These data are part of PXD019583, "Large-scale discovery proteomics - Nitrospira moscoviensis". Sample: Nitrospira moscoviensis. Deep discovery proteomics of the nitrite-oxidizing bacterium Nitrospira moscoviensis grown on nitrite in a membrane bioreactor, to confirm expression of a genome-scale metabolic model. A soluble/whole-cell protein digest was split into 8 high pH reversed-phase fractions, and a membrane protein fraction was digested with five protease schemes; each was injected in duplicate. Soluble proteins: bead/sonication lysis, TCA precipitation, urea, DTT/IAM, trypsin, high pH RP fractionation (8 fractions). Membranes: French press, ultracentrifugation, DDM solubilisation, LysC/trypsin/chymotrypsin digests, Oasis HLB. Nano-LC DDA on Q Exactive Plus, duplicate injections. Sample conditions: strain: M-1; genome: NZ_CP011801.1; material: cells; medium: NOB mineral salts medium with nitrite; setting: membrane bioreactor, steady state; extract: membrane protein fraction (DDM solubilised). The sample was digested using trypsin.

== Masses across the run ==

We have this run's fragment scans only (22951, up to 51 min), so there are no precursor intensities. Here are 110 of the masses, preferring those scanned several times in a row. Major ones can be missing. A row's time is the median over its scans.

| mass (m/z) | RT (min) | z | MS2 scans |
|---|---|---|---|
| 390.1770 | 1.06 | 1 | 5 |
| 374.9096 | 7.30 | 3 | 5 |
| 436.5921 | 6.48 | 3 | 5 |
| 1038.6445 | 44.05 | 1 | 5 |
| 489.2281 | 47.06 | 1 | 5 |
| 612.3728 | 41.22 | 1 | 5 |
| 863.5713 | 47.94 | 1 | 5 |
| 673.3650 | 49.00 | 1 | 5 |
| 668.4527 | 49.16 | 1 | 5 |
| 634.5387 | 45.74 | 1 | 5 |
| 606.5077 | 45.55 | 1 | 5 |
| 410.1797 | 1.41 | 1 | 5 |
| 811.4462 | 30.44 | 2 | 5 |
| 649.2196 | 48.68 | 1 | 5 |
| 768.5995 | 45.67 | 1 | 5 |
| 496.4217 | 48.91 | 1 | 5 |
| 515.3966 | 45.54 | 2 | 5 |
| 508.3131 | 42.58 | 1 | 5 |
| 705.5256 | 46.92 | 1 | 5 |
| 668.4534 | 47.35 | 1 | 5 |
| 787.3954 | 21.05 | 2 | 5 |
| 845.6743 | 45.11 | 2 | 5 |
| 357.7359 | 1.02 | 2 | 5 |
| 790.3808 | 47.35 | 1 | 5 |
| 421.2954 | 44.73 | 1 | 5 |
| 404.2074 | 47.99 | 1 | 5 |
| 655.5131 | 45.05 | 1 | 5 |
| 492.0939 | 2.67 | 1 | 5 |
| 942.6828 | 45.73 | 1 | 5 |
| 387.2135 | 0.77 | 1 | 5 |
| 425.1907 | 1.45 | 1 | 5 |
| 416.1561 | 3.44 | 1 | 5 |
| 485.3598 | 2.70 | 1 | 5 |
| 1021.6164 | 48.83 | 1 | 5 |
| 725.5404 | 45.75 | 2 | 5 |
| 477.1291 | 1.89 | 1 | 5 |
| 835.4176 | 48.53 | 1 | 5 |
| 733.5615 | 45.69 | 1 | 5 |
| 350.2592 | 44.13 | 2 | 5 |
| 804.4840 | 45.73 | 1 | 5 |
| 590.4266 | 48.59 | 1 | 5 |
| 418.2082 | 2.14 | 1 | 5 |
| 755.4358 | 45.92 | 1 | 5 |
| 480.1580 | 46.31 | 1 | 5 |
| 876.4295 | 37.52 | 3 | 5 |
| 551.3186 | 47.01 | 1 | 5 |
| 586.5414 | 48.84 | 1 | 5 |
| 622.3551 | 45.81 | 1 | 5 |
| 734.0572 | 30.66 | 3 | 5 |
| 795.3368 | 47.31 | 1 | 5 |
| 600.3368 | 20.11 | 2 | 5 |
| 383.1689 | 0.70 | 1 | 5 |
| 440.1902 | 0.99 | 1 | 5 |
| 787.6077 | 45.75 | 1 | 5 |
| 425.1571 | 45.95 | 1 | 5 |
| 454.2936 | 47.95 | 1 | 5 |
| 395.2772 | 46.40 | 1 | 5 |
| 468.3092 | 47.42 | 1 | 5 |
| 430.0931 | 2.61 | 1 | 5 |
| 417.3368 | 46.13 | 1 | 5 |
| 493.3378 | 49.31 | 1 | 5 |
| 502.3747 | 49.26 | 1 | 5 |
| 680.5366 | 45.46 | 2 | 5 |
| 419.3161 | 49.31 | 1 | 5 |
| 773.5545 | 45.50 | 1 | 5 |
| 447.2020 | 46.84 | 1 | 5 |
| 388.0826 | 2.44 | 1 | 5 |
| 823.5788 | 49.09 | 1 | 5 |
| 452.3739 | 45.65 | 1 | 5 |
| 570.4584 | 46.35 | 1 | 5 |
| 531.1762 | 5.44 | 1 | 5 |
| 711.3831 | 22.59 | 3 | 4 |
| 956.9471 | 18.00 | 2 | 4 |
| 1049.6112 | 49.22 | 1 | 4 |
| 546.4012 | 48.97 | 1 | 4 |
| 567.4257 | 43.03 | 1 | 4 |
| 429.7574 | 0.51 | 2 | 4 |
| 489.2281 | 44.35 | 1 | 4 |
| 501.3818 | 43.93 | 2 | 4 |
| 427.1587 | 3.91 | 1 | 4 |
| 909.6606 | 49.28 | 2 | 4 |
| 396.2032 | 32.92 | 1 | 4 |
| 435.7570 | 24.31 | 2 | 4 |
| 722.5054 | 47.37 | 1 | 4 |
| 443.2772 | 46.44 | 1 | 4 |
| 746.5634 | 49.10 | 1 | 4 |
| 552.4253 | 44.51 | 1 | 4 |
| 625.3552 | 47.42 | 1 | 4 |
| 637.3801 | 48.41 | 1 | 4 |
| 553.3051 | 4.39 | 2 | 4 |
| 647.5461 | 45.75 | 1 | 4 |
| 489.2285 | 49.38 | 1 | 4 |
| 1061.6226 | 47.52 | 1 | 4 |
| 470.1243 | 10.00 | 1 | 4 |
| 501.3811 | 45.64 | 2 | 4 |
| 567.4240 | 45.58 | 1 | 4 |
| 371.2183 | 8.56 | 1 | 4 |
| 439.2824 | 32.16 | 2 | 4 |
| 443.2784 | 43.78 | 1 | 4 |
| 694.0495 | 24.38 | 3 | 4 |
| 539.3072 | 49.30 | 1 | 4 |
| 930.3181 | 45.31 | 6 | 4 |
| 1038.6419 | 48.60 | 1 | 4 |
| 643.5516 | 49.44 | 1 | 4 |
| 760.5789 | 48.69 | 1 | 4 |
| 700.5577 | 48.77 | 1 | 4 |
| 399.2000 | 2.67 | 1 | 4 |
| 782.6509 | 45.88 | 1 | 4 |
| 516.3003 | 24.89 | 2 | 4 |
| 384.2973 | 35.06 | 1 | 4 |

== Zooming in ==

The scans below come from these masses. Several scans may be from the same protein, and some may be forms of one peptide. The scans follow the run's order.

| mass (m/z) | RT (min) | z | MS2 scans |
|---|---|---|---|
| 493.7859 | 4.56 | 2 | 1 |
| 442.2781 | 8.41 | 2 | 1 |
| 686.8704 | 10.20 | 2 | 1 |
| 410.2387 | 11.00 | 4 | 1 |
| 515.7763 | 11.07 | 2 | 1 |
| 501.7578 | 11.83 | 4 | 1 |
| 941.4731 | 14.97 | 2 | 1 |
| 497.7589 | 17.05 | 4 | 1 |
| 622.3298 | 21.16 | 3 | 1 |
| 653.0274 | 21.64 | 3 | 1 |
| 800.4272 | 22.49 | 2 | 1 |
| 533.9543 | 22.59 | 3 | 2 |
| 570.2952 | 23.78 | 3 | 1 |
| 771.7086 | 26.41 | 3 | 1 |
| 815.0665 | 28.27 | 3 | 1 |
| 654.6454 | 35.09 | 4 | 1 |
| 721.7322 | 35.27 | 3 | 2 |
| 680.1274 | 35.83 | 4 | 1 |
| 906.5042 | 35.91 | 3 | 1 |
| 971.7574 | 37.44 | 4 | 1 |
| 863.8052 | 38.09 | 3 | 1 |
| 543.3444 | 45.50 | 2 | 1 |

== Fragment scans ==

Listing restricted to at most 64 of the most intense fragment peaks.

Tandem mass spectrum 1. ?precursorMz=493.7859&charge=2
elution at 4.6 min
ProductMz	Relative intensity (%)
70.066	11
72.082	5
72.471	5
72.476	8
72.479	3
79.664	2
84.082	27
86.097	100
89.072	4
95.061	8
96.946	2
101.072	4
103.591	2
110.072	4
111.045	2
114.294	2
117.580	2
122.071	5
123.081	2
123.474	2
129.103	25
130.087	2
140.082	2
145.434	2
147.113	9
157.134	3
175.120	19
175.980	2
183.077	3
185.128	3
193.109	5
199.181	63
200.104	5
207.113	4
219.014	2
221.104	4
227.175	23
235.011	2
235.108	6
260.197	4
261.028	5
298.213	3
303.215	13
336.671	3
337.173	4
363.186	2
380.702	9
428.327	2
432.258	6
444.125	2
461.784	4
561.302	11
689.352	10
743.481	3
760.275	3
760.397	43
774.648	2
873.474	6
Assignments: 175.120 is y_1 +R, 303.215 is y_2 +K, 432.258 is y_3 +E, 561.302 is y_4 +E, 760.397 is y_6 +AQ, 380.702 is y_6²⁺, 873.474 is y_7 +L, 227.175 is b_2 +LL, 298.213 is b_3 +A, 336.671 is y_5-NH3²⁺, 199.181 is a_2, 157.134 is int(LA-CO), 185.128 is int(LA), 200.104 is int(AQ), 84.082 is immonium K-NH3, 86.097 is immonium L/I, 101.072 is immonium Q
Proposed peptide: LLAQEEKR 0.99

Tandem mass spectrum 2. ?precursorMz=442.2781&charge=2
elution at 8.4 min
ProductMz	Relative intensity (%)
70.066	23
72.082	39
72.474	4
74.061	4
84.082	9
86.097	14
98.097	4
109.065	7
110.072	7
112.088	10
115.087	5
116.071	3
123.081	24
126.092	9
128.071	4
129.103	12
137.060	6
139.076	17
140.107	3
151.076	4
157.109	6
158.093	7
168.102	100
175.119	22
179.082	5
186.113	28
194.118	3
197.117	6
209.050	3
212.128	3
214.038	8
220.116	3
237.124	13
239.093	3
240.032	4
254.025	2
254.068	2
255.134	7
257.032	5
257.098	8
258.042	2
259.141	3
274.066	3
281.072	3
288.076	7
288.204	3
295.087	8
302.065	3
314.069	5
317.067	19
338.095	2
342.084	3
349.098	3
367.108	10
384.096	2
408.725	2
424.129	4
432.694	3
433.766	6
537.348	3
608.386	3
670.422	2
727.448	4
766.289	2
Assignments: 175.119 is y_1 +R, 670.422 is y_6, 727.448 is y_7 +G, 537.348 is b_5, 608.386 is b_6 +A, 157.109 is y_1-H2O, 158.093 is y_1-NH3, 259.141 is y_2-NH3, 433.766 is precursor-NH3²⁺, 70.066 is immonium P, 74.061 is immonium T, 86.097 is immonium L/I, 112.088 is immonium R-NH3
Proposed peptide: RGPLLATR 0.99

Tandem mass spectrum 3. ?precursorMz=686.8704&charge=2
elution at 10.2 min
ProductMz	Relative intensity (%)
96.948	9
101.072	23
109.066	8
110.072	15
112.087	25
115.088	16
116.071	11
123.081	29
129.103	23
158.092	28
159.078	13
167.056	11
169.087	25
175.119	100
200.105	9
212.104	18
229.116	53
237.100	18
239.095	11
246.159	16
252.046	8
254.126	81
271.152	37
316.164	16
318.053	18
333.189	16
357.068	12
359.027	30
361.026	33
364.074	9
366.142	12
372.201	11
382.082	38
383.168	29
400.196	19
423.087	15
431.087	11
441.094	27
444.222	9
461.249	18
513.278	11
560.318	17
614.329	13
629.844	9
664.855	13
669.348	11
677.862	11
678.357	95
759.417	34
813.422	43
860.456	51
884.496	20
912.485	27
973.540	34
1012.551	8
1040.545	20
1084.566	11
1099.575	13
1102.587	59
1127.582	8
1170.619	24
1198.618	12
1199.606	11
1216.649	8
Assignments: 175.119 is y_1 +R, 246.159 is y_2 +A, 333.189 is y_3 +S, 461.249 is y_4 +Q, 560.318 is y_5 +V, 759.417 is y_7 +AQ, 860.456 is y_8 +T, 973.540 is y_9 +L, 1102.587 is y_10 +E, 629.844 is y_11²⁺ +R, 271.152 is b_2 +NR, 400.196 is b_3 +E, 513.278 is b_4 +L, 614.329 is b_5 +T, 813.422 is b_7 +AQ, 912.485 is b_8 +V, 1040.545 is b_9 +Q, 1127.582 is b_10 +S, 1198.618 is b_11 +A, 158.092 is y_1-NH3, 316.164 is y_3-NH3, 444.222 is y_4-NH3, 1084.566 is y_10-H2O, 254.126 is b_2-NH3, 383.168 is b_3-NH3, 372.201 is a_3, 884.496 is a_8, 1012.551 is a_9, 1170.619 is a_11, 677.862 is precursor-H2O²⁺, 678.357 is precursor-NH3²⁺, 159.078 is int(SA), 200.105 is int(AQ), 101.072 is immonium Q, 112.087 is immonium R-NH3
Proposed peptide: NRELTAQVQSAR 0.99

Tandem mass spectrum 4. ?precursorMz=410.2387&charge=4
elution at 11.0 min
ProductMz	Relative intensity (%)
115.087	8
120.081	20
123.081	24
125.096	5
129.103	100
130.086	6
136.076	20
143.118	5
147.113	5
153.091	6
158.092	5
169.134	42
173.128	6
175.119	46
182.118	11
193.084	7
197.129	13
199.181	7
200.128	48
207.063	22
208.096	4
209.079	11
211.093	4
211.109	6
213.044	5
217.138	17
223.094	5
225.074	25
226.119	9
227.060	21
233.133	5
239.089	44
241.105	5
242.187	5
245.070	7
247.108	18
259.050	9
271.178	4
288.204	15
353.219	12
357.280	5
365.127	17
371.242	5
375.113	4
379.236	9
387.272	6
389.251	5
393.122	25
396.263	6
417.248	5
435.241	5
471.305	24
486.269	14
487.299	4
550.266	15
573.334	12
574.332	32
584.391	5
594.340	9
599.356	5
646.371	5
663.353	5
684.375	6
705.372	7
Assignments: no assignments
Proposed peptide: no confident match

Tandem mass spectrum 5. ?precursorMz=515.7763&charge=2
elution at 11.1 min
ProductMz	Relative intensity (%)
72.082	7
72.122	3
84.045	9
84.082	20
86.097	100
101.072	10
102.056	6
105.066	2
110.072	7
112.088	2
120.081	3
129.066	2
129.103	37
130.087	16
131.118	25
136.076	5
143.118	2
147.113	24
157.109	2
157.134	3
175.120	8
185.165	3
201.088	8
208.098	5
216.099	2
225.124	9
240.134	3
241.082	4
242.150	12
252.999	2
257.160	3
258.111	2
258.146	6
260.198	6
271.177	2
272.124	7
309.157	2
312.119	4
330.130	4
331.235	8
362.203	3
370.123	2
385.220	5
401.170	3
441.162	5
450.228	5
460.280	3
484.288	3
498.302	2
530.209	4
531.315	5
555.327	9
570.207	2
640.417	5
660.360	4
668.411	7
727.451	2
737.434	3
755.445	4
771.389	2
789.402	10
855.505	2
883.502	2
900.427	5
Assignments: 147.113 is y_1 +K, 260.198 is y_2 +I, 331.235 is y_3 +A, 460.280 is y_4 +E, 531.315 is y_5 +A, 660.360 is y_6 +E, 789.402 is y_7 +E, 242.150 is b_2 +LQ, 129.103 is y_1-H2O, 130.087 is y_1-NH3, 771.389 is y_7-H2O, 900.427 is y_8-NH3, 450.228 is y_8-H2O²⁺, 225.124 is b_2-NH3, 201.088 is int(EA), 258.111 is int(QE), 272.124 is int(AEA), 312.119 is int(EEA-H2O), 330.130 is int(EEA), 401.170 is int(EAEA), 84.045 is immonium E-H2O, 84.082 is immonium K-NH3, 86.097 is immonium L/I, 101.072 is immonium Q, 102.056 is immonium E
Proposed peptide: LQEEAEAIK 0.99

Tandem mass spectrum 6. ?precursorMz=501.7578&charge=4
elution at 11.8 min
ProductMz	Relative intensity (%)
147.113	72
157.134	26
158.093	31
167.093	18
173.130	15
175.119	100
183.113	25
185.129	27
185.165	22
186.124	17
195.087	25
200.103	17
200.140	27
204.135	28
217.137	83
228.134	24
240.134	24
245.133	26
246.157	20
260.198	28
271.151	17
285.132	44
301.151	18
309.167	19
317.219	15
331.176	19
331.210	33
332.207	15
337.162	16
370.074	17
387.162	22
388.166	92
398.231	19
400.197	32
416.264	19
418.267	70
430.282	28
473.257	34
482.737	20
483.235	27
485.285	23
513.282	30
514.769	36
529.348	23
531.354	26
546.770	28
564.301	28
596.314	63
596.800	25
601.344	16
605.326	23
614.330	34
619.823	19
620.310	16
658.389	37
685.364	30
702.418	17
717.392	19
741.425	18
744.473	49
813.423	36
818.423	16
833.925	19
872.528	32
Against scan 3, this peptide measures about 631.28 Da heavier. Recurring here: scan 3's b_2, b_3, b_4, b_5, b_7, y_1 and y_2.
Assignments: 175.119 is y_1 +R, 246.157 is y_2 +A, 482.737 is y_8²⁺, 546.770 is y_9²⁺ +Q, 271.151 is b_2 +NR, 400.197 is b_3 +E, 513.282 is b_4 +L, 614.330 is b_5 +T, 685.364 is b_6 +A, 813.423 is b_7 +Q, 564.301 is b_10²⁺ +VQS, 158.093 is y_1-NH3, 514.769 is y_9-CH4SO²⁺, 596.314 is b_5-H2O, 485.285 is a_4, 301.151 is int(TAQ)
Proposed peptide: NRELTAQVQSAREQM[Oxidation]AR 0.99

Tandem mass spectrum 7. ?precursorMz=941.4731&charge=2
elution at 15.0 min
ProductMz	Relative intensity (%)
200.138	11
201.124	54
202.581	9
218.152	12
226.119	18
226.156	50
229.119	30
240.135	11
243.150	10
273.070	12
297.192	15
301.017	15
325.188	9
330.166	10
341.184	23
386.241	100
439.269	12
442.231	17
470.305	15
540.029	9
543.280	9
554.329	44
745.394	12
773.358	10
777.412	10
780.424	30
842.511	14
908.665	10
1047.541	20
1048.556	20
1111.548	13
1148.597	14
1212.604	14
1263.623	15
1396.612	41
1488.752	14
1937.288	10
Assignments: 218.152 is y_2 +AK, 386.241 is y_4 +PA, 554.329 is y_6 +PA, 780.424 is y_8 +PE, 1111.548 is y_11 +PSM[Oxidation], 1212.604 is y_12 +T, 229.119 is b_2 +DL, 330.166 is b_3 +T, 200.138 is y_2-H2O, 1148.597 is y_12-CH4SO, 1263.623 is y_13-CH4SO, 201.124 is a_2, 226.156 is int(PK), 240.135 is int(APA), 341.184 is int(PKD), 442.231 is int(TPKD)
Proposed peptide: DLTPKDTPSM[Oxidation]PEPAPAAK 0.90

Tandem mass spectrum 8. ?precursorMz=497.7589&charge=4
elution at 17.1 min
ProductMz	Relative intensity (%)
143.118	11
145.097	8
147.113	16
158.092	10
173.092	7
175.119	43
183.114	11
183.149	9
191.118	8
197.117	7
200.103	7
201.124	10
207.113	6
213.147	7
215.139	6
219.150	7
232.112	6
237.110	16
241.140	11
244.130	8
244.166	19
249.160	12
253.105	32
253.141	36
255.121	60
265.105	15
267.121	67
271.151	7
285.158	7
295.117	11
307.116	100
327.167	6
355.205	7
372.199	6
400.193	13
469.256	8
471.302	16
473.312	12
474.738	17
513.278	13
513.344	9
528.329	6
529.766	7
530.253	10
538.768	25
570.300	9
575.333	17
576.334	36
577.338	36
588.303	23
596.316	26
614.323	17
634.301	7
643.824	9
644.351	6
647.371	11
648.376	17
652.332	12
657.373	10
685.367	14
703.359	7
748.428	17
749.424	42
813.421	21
Against scan 6, the neutral mass is about 16.00 Da lighter. Shared peaks include that scan's b_2, b_3, b_4, b_5, b_6, b_7 and y_1. Shifted by that mass, divided by the ion's charge: scan 6's y_8²⁺ to 474.738, y_9²⁺ to 538.768.
Assignments: 175.119 is y_1 +R, 634.301 is y_5, 474.738 is y_8²⁺ +SAR, 538.768 is y_9²⁺ +Q, 588.303 is y_10²⁺ +V, 652.332 is y_11²⁺ +Q, 271.151 is b_2 +NR, 400.193 is b_3 +E, 513.278 is b_4 +L, 614.323 is b_5 +T, 685.367 is b_6 +A, 813.421 is b_7 +Q, 158.092 is y_1-NH3, 529.766 is y_9-H2O²⁺, 530.253 is y_9-NH3²⁺, 643.824 is y_11-NH3²⁺, 253.141 is b_2-H2O, 596.316 is b_5-H2O, 372.199 is a_3, 657.373 is a_6
Proposed peptide: NRELTAQVQSAREQMAR 0.99

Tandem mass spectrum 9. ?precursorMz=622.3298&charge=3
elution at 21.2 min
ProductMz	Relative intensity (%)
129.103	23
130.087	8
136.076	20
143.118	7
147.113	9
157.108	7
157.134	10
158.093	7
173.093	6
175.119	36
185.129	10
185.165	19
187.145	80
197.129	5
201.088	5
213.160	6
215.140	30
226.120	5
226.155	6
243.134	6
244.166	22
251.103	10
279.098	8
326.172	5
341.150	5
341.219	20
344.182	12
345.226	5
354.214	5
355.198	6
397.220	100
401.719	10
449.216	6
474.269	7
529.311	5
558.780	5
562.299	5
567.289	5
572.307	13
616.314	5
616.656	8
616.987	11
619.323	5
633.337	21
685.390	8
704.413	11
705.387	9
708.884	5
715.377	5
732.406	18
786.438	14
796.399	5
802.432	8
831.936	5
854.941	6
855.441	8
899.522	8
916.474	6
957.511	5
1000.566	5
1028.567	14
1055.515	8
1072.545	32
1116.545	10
Assignments: 175.119 is y_1 +R, 345.226 is y_3 +AV, 474.269 is y_4 +E, 397.220 is y_6²⁺ +YR, 567.289 is y_9²⁺ +PQD, 708.884 is y_12²⁺ +LAV, 854.941 is y_14²⁺ +YE, 449.216 is b_3 +RYE, 562.299 is b_4 +L, 633.337 is b_5 +A, 732.406 is b_6 +V, 957.511 is b_8 +PQ, 1072.545 is b_9 +D, 796.399 is b_13²⁺, 157.108 is y_1-H2O, 158.093 is y_1-NH3, 1116.545 is y_9-NH3, 558.780 is y_9-NH3²⁺, 715.377 is b_6-NH3, 1055.515 is b_9-NH3, 704.413 is a_6, 616.656 is precursor-NH3³⁺, 157.134 is int(LA-CO), 173.093 is int(EA-CO), 185.129 is int(LA), 197.129 is int(VP), 201.088 is int(EA), 215.140 is int(EL-CO), 226.120 is int(PQ), 243.134 is int(EL), 251.103 is int(DY-CO), 279.098 is int(DY), 136.076 is immonium Y, 616.987 is precursor-NH3³⁺ iso1, 855.441 is y_14²⁺ iso1
Proposed peptide: RYELAVPQDYREAVR 0.99

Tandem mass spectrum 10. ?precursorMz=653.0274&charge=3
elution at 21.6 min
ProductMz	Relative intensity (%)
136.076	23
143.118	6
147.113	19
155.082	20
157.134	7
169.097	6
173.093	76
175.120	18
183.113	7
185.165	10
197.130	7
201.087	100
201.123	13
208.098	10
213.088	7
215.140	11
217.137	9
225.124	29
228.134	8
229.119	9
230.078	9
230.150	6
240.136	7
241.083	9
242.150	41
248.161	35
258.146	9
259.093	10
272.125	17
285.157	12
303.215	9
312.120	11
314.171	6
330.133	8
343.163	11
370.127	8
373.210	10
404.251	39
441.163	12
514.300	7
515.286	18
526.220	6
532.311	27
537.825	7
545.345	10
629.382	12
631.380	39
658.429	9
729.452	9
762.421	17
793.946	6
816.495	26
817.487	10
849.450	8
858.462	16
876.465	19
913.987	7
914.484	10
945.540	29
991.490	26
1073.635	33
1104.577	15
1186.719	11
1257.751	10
Against scan 5, this peptide measures about 926.52 Da heavier. Recurring here: that scan's b_2 and y_1. Shifted by that mass: that scan's y_2 to 1186.719 (y_10 here), y_3 to 1257.751 (y_11 here).
Assignments: 147.113 is y_1 +K, 303.215 is y_2 +R, 545.345 is y_4 +LE, 658.429 is y_5 +L, 816.495 is y_7 +SA, 945.540 is y_8 +E, 1073.635 is y_9 +K, 1186.719 is y_10 +I, 1257.751 is y_11 +A, 629.382 is y_11²⁺, 793.946 is y_14²⁺ +EAE, 858.462 is y_15²⁺ +E, 242.150 is b_2 +LQ, 913.987 is y_16-NH3²⁺, 225.124 is b_2-NH3, 272.125 is int(AEA), 312.120 is int(EEA-H2O), 314.171 is int(EAI), 330.133 is int(EEA), 914.484 is y_16-NH3²⁺ iso1
Proposed peptide: LQEEAEAIKESALLERK 0.99

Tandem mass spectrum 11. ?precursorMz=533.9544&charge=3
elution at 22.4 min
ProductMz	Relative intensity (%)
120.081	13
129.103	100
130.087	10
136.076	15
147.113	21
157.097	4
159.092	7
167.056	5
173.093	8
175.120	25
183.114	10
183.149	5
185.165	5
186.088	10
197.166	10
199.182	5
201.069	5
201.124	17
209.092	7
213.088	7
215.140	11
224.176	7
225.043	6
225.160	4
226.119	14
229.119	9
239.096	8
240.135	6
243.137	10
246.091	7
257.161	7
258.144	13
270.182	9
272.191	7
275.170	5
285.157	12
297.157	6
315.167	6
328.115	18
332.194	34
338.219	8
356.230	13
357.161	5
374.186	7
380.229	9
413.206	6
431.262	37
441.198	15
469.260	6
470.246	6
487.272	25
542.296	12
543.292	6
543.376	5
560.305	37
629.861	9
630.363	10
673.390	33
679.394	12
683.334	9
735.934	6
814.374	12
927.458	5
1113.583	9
Assignments: 147.113 is y_1 +K, 275.170 is y_2 +Q, 332.194 is y_3 +G, 431.262 is y_4 +V, 560.305 is y_5 +E, 673.390 is y_6 +I, 1113.583 is y_10, 246.091 is b_2 +MN, 374.186 is b_3 +K, 487.272 is b_4 +L, 814.374 is b_7 +PDD, 927.458 is b_8 +I, 129.103 is y_1-H2O, 130.087 is y_1-NH3, 257.161 is y_2-H2O, 258.144 is y_2-NH3, 315.167 is y_3-NH3, 542.296 is y_5-H2O, 357.161 is b_3-NH3, 469.260 is b_4-H2O, 470.246 is b_4-NH3, 285.157 is int(VGQ), 328.115 is int(PDD), 356.230 is int(NKL), 441.198 is int(LPDD)
Proposed peptide: MNKLPDDIIEVGQK 0.99

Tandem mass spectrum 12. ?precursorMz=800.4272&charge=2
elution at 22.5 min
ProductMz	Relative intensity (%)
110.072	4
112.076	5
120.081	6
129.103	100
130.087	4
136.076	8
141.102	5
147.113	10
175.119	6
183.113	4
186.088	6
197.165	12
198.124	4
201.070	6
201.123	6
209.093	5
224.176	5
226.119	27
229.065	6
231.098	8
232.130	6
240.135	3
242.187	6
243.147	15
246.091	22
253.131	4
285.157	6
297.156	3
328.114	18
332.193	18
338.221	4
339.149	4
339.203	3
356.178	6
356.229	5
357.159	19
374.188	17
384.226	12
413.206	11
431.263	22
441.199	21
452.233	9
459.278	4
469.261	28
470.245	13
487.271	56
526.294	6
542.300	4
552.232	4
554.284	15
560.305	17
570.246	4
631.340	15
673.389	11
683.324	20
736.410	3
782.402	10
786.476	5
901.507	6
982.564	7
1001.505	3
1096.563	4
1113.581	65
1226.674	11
The same neutral mass as scan 11, at another charge and at about the same time. Shared peaks include scan 11's b_3, b_4, y_1, y_3, y_4, y_5, y_6 and y_10.
Assignments: 147.113 is y_1 +K, 332.193 is y_3 +GQ, 431.263 is y_4 +V, 560.305 is y_5 +E, 673.389 is y_6 +I, 786.476 is y_7 +I, 901.507 is y_8 +D, 1113.581 is y_10 +PD, 1226.674 is y_11 +L, 246.091 is b_2 +MN, 374.188 is b_3 +K, 487.271 is b_4 +L, 129.103 is y_1-H2O, 130.087 is y_1-NH3, 542.300 is y_5-H2O, 1096.563 is y_10-NH3, 229.065 is b_2-NH3, 356.178 is b_3-H2O, 357.159 is b_3-NH3, 469.261 is b_4-H2O, 470.245 is b_4-NH3, 459.278 is a_4, 186.088 is int(GQ), 242.187 is int(KL), 243.147 is int(NK), 285.157 is int(VGQ), 328.114 is int(PDD), 356.229 is int(NKL), 441.199 is int(LPDD), 554.284 is int(PDDII), 683.324 is int(PDDIIE)
Proposed peptide: MNKLPDDIIEVGQK 0.99

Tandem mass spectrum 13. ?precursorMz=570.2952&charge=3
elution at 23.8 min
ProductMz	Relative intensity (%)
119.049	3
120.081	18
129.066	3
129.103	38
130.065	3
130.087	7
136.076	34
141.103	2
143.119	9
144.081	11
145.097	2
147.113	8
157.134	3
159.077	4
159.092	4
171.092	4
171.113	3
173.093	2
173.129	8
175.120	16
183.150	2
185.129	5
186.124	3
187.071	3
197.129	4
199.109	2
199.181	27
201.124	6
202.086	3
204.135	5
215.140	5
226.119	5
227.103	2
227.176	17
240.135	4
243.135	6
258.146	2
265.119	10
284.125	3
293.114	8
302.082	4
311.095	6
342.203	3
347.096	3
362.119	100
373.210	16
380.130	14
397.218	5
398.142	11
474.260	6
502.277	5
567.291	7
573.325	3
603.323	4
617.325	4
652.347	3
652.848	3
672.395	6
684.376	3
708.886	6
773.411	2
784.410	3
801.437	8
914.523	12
Against scan 9, the neutral mass is about 156.10 Da lighter. Shared peaks include that scan's y_1, y_4, y_6²⁺, y_9²⁺ and y_12²⁺. Moved by the same mass: scan 9's b_3 to 293.114 (b_2 here).
Assignments: 175.120 is y_1 +R, 474.260 is y_4 +EAV, 397.218 is y_6²⁺ +YR, 567.291 is y_9²⁺ +PQD, 652.347 is y_11²⁺ +AV, 708.886 is y_12²⁺ +L, 773.411 is y_13²⁺ +E, 293.114 is b_2 +YE, 265.119 is a_2, 136.076 is immonium Y, 652.848 is y_11²⁺ iso1
Proposed peptide: YELAVPQDYREAVR 0.99
Probably mixed in: ILLEVVTPEK/2 at m/z 570.85, with 147.113 is y_1, 227.176 is b_2, 373.210 is y_3, 573.325 is y_5, 672.395 is y_6, 801.437 is y_7, 914.523 is y_8

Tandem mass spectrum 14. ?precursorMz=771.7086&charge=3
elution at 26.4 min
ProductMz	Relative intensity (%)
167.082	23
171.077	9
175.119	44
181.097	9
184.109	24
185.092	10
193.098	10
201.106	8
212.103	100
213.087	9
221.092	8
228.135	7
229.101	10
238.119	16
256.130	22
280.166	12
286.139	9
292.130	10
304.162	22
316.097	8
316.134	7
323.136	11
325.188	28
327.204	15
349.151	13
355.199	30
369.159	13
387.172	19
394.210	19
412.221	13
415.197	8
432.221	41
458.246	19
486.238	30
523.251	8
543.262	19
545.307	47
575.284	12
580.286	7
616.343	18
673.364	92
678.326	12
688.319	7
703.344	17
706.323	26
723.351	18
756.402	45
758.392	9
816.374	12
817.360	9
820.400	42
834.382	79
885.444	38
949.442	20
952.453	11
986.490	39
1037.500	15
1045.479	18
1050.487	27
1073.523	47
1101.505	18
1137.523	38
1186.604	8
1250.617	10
Assignments: no assignments
Proposed peptide: none found

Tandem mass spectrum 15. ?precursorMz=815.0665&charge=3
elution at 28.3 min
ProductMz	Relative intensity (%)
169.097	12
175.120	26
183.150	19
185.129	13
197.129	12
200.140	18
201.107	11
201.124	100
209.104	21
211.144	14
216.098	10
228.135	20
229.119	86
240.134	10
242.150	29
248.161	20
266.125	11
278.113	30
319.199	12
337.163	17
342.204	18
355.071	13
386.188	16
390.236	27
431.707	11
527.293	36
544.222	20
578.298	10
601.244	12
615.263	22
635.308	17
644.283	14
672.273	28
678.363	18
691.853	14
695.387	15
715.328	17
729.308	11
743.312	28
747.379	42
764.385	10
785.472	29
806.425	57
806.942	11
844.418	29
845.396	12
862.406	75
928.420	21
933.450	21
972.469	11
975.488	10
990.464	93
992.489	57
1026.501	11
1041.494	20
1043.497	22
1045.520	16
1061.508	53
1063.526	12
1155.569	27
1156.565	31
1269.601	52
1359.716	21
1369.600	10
Assignments: 248.161 is y_2 +TK, 319.199 is y_3 +A, 390.236 is y_4 +A, 527.293 is y_5 +H, 747.379 is y_7 +GY, 862.406 is y_8 +N[Deamidated], 431.707 is y_8²⁺, 933.450 is y_9 +A, 990.464 is y_10 +G, 1061.508 is y_11 +A, 229.119 is b_2 +DL, 342.204 is b_3 +I, 678.363 is b_6 +QAH, 806.425 is b_7 +Q, 992.489 is b_8 +W, 1155.569 is b_9 +Y, 1269.601 is b_10 +N, 635.308 is b_10²⁺, 691.853 is b_11²⁺ +L, 337.163 is y_6-NH3²⁺, 845.396 is y_8-NH3, 972.469 is y_10-H2O, 1043.497 is y_11-H2O, 1156.565 is y_12-H2O, 201.124 is a_2, 185.129 is int(LA), 200.140 is int(NL-CO), 209.104 is int(AH), 228.135 is int(NL), 242.150 is int(IQ), 266.125 is int(HQ), 278.113 is int(YN)
Proposed peptide: DLIQAHQWYNLAGAN[Deamidated]GYHAATK 0.99

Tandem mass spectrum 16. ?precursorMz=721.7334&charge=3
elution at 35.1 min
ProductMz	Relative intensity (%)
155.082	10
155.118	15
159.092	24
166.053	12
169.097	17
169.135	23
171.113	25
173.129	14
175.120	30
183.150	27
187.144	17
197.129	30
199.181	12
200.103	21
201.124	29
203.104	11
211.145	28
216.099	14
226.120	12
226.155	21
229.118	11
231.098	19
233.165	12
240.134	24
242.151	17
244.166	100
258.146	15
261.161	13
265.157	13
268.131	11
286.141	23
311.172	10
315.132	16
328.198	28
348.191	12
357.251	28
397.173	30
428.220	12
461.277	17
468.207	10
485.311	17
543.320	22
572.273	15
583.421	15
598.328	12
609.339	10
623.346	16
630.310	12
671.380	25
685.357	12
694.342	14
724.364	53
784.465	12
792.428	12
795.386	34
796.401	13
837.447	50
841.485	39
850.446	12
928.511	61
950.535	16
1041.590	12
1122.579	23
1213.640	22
Assignments: 244.166 is y_2 +PK, 357.251 is y_3 +L, 543.320 is y_5 +AD, 671.380 is y_6 +Q, 784.465 is y_7 +L, 841.485 is y_8 +G, 928.511 is y_9 +S, 1041.590 is y_10 +L, 1213.640 is y_12 +GD, 328.198 is b_3 +KQA, 609.339 is b_6 +PPS, 724.364 is b_7 +D, 837.447 is b_8 +L, 950.535 is b_9 +L, 1122.579 is b_11 +GD, 226.155 is y_2-H2O, 598.328 is y_12-H2O²⁺, 240.134 is b_2-NH3, 311.172 is b_3-NH3, 169.097 is int(AP), 171.113 is int(LG), 173.129 is int(LS-CO), 183.150 is int(LP-CO), 200.103 is int(QA), 201.124 is int(LS), 211.145 is int(LP), 229.118 is int(DL), 242.151 is int(LQ), 258.146 is int(LSG), 286.141 is int(LGD), 315.132 is int(QAD), 397.173 is int(PPSD)
Proposed peptide: KQAPPSDLLGDLSGLQADLPK 0.90

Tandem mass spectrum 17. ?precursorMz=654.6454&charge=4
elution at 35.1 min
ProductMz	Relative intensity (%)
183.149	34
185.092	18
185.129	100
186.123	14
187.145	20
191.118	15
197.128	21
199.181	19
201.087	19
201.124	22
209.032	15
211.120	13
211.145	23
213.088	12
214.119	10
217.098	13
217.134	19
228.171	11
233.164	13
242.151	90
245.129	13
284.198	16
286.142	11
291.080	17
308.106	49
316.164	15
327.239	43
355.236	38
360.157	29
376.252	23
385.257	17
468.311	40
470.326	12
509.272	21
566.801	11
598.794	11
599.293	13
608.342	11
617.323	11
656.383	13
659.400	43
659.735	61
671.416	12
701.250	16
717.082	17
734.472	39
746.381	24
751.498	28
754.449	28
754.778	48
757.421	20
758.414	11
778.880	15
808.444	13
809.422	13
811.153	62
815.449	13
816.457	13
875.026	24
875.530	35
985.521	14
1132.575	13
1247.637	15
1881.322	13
Assignments: 385.257 is y_3 +PLR, 751.498 is y_6 +PIR, 376.252 is y_6²⁺, 875.026 is y_15²⁺, 659.400 is y_17³⁺ +AR, 754.449 is y_20³⁺ +IGD, 811.153 is y_22³⁺ +GL, 185.129 is b_2 +AL, 242.151 is b_3 +G, 355.236 is b_4 +L, 734.472 is y_6-NH3, 327.239 is a_4, 284.198 is int(LGL), 286.142 is int(IGD), 659.735 is y_17³⁺ iso1, 754.778 is y_20³⁺ iso1, 875.530 is y_15²⁺ iso1
Proposed peptide: ALGLIGDARPTPLYLEAIPIRPLR 0.90

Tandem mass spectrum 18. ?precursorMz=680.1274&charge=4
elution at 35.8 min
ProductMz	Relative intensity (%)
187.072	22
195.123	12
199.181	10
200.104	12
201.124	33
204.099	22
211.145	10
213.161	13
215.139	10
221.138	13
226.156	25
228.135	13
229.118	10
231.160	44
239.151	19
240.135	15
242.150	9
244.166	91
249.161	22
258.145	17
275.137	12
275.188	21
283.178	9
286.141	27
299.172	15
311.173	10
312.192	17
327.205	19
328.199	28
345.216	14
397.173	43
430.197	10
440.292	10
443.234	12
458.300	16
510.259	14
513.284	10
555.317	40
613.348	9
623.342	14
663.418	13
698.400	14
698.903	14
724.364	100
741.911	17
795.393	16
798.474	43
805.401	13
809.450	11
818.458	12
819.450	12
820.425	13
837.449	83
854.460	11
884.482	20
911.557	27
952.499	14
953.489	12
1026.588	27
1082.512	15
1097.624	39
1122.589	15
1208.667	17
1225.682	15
Relative to scan 16, this peptide measures about 554.30 Da heavier. The peaks in common include that scan's b_3, b_7, b_8, b_11 and y_2. Moved by the same mass: scan 16's y_3 to 911.557 (y_8 here), y_5 to 1097.624 (y_10 here), y_6 to 1225.682 (y_11 here).
Assignments: 244.166 is y_2 +PK, 345.216 is y_3 +T, 458.300 is y_4 +L, 798.474 is y_7 +PKD, 911.557 is y_8 +L, 1026.588 is y_9 +D, 1097.624 is y_10 +A, 1225.682 is y_11 +Q, 613.348 is y_11²⁺, 698.400 is y_13²⁺ +GL, 741.911 is y_14²⁺ +S, 884.482 is y_17²⁺ +GDL, 328.199 is b_3 +KQA, 724.364 is b_7, 837.449 is b_8 +L, 1122.589 is b_11 +LGD, 226.156 is y_2-H2O, 327.205 is y_3-H2O, 440.292 is y_4-H2O, 221.138 is y_4-NH3²⁺, 555.317 is y_5-H2O, 1208.667 is y_11-NH3, 239.151 is b_2-H2O, 240.135 is b_2-NH3, 311.173 is b_3-NH3, 820.425 is b_8-NH3, 809.450 is a_8, 187.072 is int(AD), 200.104 is int(QA), 201.124 is int(LS), 211.145 is int(LP), 215.139 is int(LT), 229.118 is int(DL), 242.150 is int(LQ), 258.145 is int(LSG), 286.141 is int(LGD), 299.172 is int(GLQ), 312.192 is int(LTP), 397.173 is int(PPSD), 510.259 is int(PPSDL), 623.342 is int(PPSDLL), 698.903 is y_13²⁺ iso1
Proposed peptide: KQAPPSDLLGDLSGLQADLPKDLTPK 0.99

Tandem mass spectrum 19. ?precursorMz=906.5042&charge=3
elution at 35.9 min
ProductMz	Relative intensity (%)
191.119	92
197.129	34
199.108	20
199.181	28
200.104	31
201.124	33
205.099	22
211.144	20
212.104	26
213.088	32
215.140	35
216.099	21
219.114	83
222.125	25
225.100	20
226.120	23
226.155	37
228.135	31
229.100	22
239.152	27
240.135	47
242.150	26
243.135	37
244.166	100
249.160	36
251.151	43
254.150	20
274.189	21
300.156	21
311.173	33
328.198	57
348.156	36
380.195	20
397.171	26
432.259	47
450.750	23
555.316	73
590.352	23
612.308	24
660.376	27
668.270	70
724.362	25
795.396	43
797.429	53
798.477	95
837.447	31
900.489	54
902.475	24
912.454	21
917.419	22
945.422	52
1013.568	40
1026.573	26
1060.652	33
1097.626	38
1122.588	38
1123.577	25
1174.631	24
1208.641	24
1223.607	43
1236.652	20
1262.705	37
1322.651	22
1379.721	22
Same neutral mass as scan 18, at another charge and at about the same time. The peaks in common include that scan's b_3, b_7, b_8, b_11, y_2, y_7, y_9 and y_10.
Assignments: 244.166 is y_2 +PK, 798.477 is y_7, 1026.573 is y_9 +DL, 1097.626 is y_10 +A, 797.429 is y_23³⁺, 328.198 is b_3 +KQA, 724.362 is b_7, 837.447 is b_8 +L, 1122.588 is b_11 +LGD, 1379.721 is b_14 +LSG, 226.155 is y_2-H2O, 555.316 is y_5-H2O, 1208.641 is y_11-NH3, 239.152 is b_2-H2O, 240.135 is b_2-NH3, 311.173 is b_3-NH3, 900.489 is precursor-H2O³⁺, 300.156 is int(ADL), 397.171 is int(PPSD)
Proposed peptide: KQAPPSDLLGDLSGLQADLPKDLTPK 0.90

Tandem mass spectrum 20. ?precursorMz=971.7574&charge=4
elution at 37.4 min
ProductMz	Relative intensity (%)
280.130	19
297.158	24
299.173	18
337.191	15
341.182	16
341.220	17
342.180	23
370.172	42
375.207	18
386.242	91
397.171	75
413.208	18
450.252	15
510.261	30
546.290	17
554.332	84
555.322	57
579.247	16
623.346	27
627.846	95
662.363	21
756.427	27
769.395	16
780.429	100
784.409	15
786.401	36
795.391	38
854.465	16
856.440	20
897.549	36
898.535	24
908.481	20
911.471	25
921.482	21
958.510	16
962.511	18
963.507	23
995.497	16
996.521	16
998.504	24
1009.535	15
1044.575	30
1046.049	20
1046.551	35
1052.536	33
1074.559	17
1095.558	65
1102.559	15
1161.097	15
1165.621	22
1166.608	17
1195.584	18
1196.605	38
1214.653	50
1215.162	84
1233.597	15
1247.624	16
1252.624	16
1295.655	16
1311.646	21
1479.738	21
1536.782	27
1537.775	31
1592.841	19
Assignments: 386.242 is y_4, 554.332 is y_6 +PA, 780.429 is y_8 +PE, 911.471 is y_9 +M, 998.504 is y_10 +S, 1095.558 is y_11 +P, 1196.605 is y_12 +T, 1536.782 is y_15 +PKD, 1046.049 is y_20²⁺, 963.507 is y_28³⁺, 921.482 is y_36⁴⁺, 297.158 is b_3 +QAP, 280.130 is b_3-NH3, 579.247 is b_6-NH3, 299.173 is int(GLQ), 337.191 is int(PAPA), 341.182 is int(PKD), 397.171 is int(PPSD), 413.208 is int(PSDL), 510.261 is int(PPSDL), 623.346 is int(PPSDLL), 1046.551 is y_20²⁺ iso1, 1537.775 is y_15 iso1
Proposed peptide: QAPPSDLLGDLSGLQADLPKDLTPKDTPSMPEPAPAAK isolated at M+2 0.85; alternatively other 0.15

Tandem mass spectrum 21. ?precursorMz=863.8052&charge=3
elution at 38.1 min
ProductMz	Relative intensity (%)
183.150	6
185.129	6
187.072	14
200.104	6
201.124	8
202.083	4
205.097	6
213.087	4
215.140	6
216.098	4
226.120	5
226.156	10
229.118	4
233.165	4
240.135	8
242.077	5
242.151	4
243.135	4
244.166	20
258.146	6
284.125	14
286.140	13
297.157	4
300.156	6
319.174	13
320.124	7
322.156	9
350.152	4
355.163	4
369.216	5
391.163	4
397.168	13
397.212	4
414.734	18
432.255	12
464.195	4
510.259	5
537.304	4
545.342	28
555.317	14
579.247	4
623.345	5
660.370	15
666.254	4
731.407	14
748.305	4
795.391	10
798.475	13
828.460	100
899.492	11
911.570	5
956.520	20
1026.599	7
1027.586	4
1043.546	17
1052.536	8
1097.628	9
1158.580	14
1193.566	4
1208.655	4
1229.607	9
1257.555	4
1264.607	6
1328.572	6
Against scan 18, the neutral mass is about 128.09 Da lighter. Shared peaks include that scan's y_2, y_7 and y_10.
Assignments: 244.166 is y_2 +PK, 798.475 is y_7, 1097.628 is y_10 +ADL, 200.104 is b_2 +QA, 297.157 is b_3 +P, 226.156 is y_2-H2O, 555.317 is y_5-H2O, 1208.655 is y_11-NH3, 579.247 is b_6-NH3
Proposed peptide: QAPPSDLLGDLSGLQADLPKDLTPK 0.90

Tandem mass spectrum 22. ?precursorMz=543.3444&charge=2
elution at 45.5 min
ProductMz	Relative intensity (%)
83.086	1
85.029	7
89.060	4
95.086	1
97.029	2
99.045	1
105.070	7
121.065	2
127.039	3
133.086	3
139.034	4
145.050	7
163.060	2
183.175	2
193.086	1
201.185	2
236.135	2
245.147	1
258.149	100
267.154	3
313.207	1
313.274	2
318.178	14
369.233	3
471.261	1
Assignments: no assignments
Proposed peptide: none found

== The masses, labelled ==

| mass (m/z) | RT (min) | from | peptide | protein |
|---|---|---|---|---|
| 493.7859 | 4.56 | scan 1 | LLAQEEKR | LysM domain-containing protein (A0A0K2GCW8) |
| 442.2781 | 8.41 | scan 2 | RGPLLATR | PurE domain-containing protein (A0A0K2G8K9) |
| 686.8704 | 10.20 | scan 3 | NRELTAQVQSAR | LysM domain-containing protein (A0A0K2GCW8) |
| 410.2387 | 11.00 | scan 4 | unknown | - |
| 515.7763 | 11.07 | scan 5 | LQEEAEAIK | LysM domain-containing protein (A0A0K2GCW8) |
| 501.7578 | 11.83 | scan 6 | NRELTAQVQSAREQM[Oxidation]AR | LysM domain-containing protein (A0A0K2GCW8) |
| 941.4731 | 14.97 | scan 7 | DLTPKDTPSM[Oxidation]PEPAPAAK | LysM domain-containing protein (A0A0K2GCW8) |
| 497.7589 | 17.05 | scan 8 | NRELTAQVQSAREQMAR | LysM domain-containing protein (A0A0K2GCW8) |
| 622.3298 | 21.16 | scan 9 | RYELAVPQDYREAVR | Beta-lactamase (A0A0K2GAC8) |
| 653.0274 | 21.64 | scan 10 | LQEEAEAIKESALLERK | LysM domain-containing protein (A0A0K2GCW8) |
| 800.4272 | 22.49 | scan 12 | MNKLPDDIIEVGQK | LysM domain-containing protein (A0A0K2GCW8) |
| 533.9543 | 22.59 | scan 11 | MNKLPDDIIEVGQK | LysM domain-containing protein (A0A0K2GCW8) |
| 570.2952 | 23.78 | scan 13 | YELAVPQDYREAVR | Beta-lactamase (A0A0K2GAC8) |
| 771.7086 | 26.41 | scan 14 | unknown | - |
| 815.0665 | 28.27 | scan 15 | DLIQAHQWYNLAGAN[Deamidated]GYHAATK | Beta-lactamase (A0A0K2GAC8) |
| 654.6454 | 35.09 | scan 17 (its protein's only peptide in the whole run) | ALGLIGDARPTPLYLEAIPIRPLR | HEAT repeat domain-containing protein (A0A0K2GIV6) (rests on one peptide) |
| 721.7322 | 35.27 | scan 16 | KQAPPSDLLGDLSGLQADLPK | LysM domain-containing protein (A0A0K2GCW8) |
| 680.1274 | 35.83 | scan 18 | KQAPPSDLLGDLSGLQADLPKDLTPK | LysM domain-containing protein (A0A0K2GCW8) |
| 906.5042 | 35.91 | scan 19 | KQAPPSDLLGDLSGLQADLPKDLTPK | LysM domain-containing protein (A0A0K2GCW8) |
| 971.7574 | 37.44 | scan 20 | QAPPSDLLGDLSGLQADLPKDLTPKDTPSMPEPAPAAK isolated at M+2 | LysM domain-containing protein (A0A0K2GCW8) |
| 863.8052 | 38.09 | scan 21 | QAPPSDLLGDLSGLQADLPKDLTPK | LysM domain-containing protein (A0A0K2GCW8) |
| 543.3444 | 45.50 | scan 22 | unknown | - |

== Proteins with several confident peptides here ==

- Scans 1, 3, 5, 6, 7, 8, 10, 11, 12, 16, 18, 19, 20 and 21: 11 peptides of LysM domain-containing protein (NITMOv2_2298, A0A0K2GCW8). These scans cover residues 52-59, 81-114, 130-168 and 199-212 of its 218 residues.
- Scans 9, 13 and 15: 3 peptides of Beta-lactamase (NITMOv2_1479, A0A0K2GAC8). These scans cover residues 59-73 and 139-160 of its 196 residues.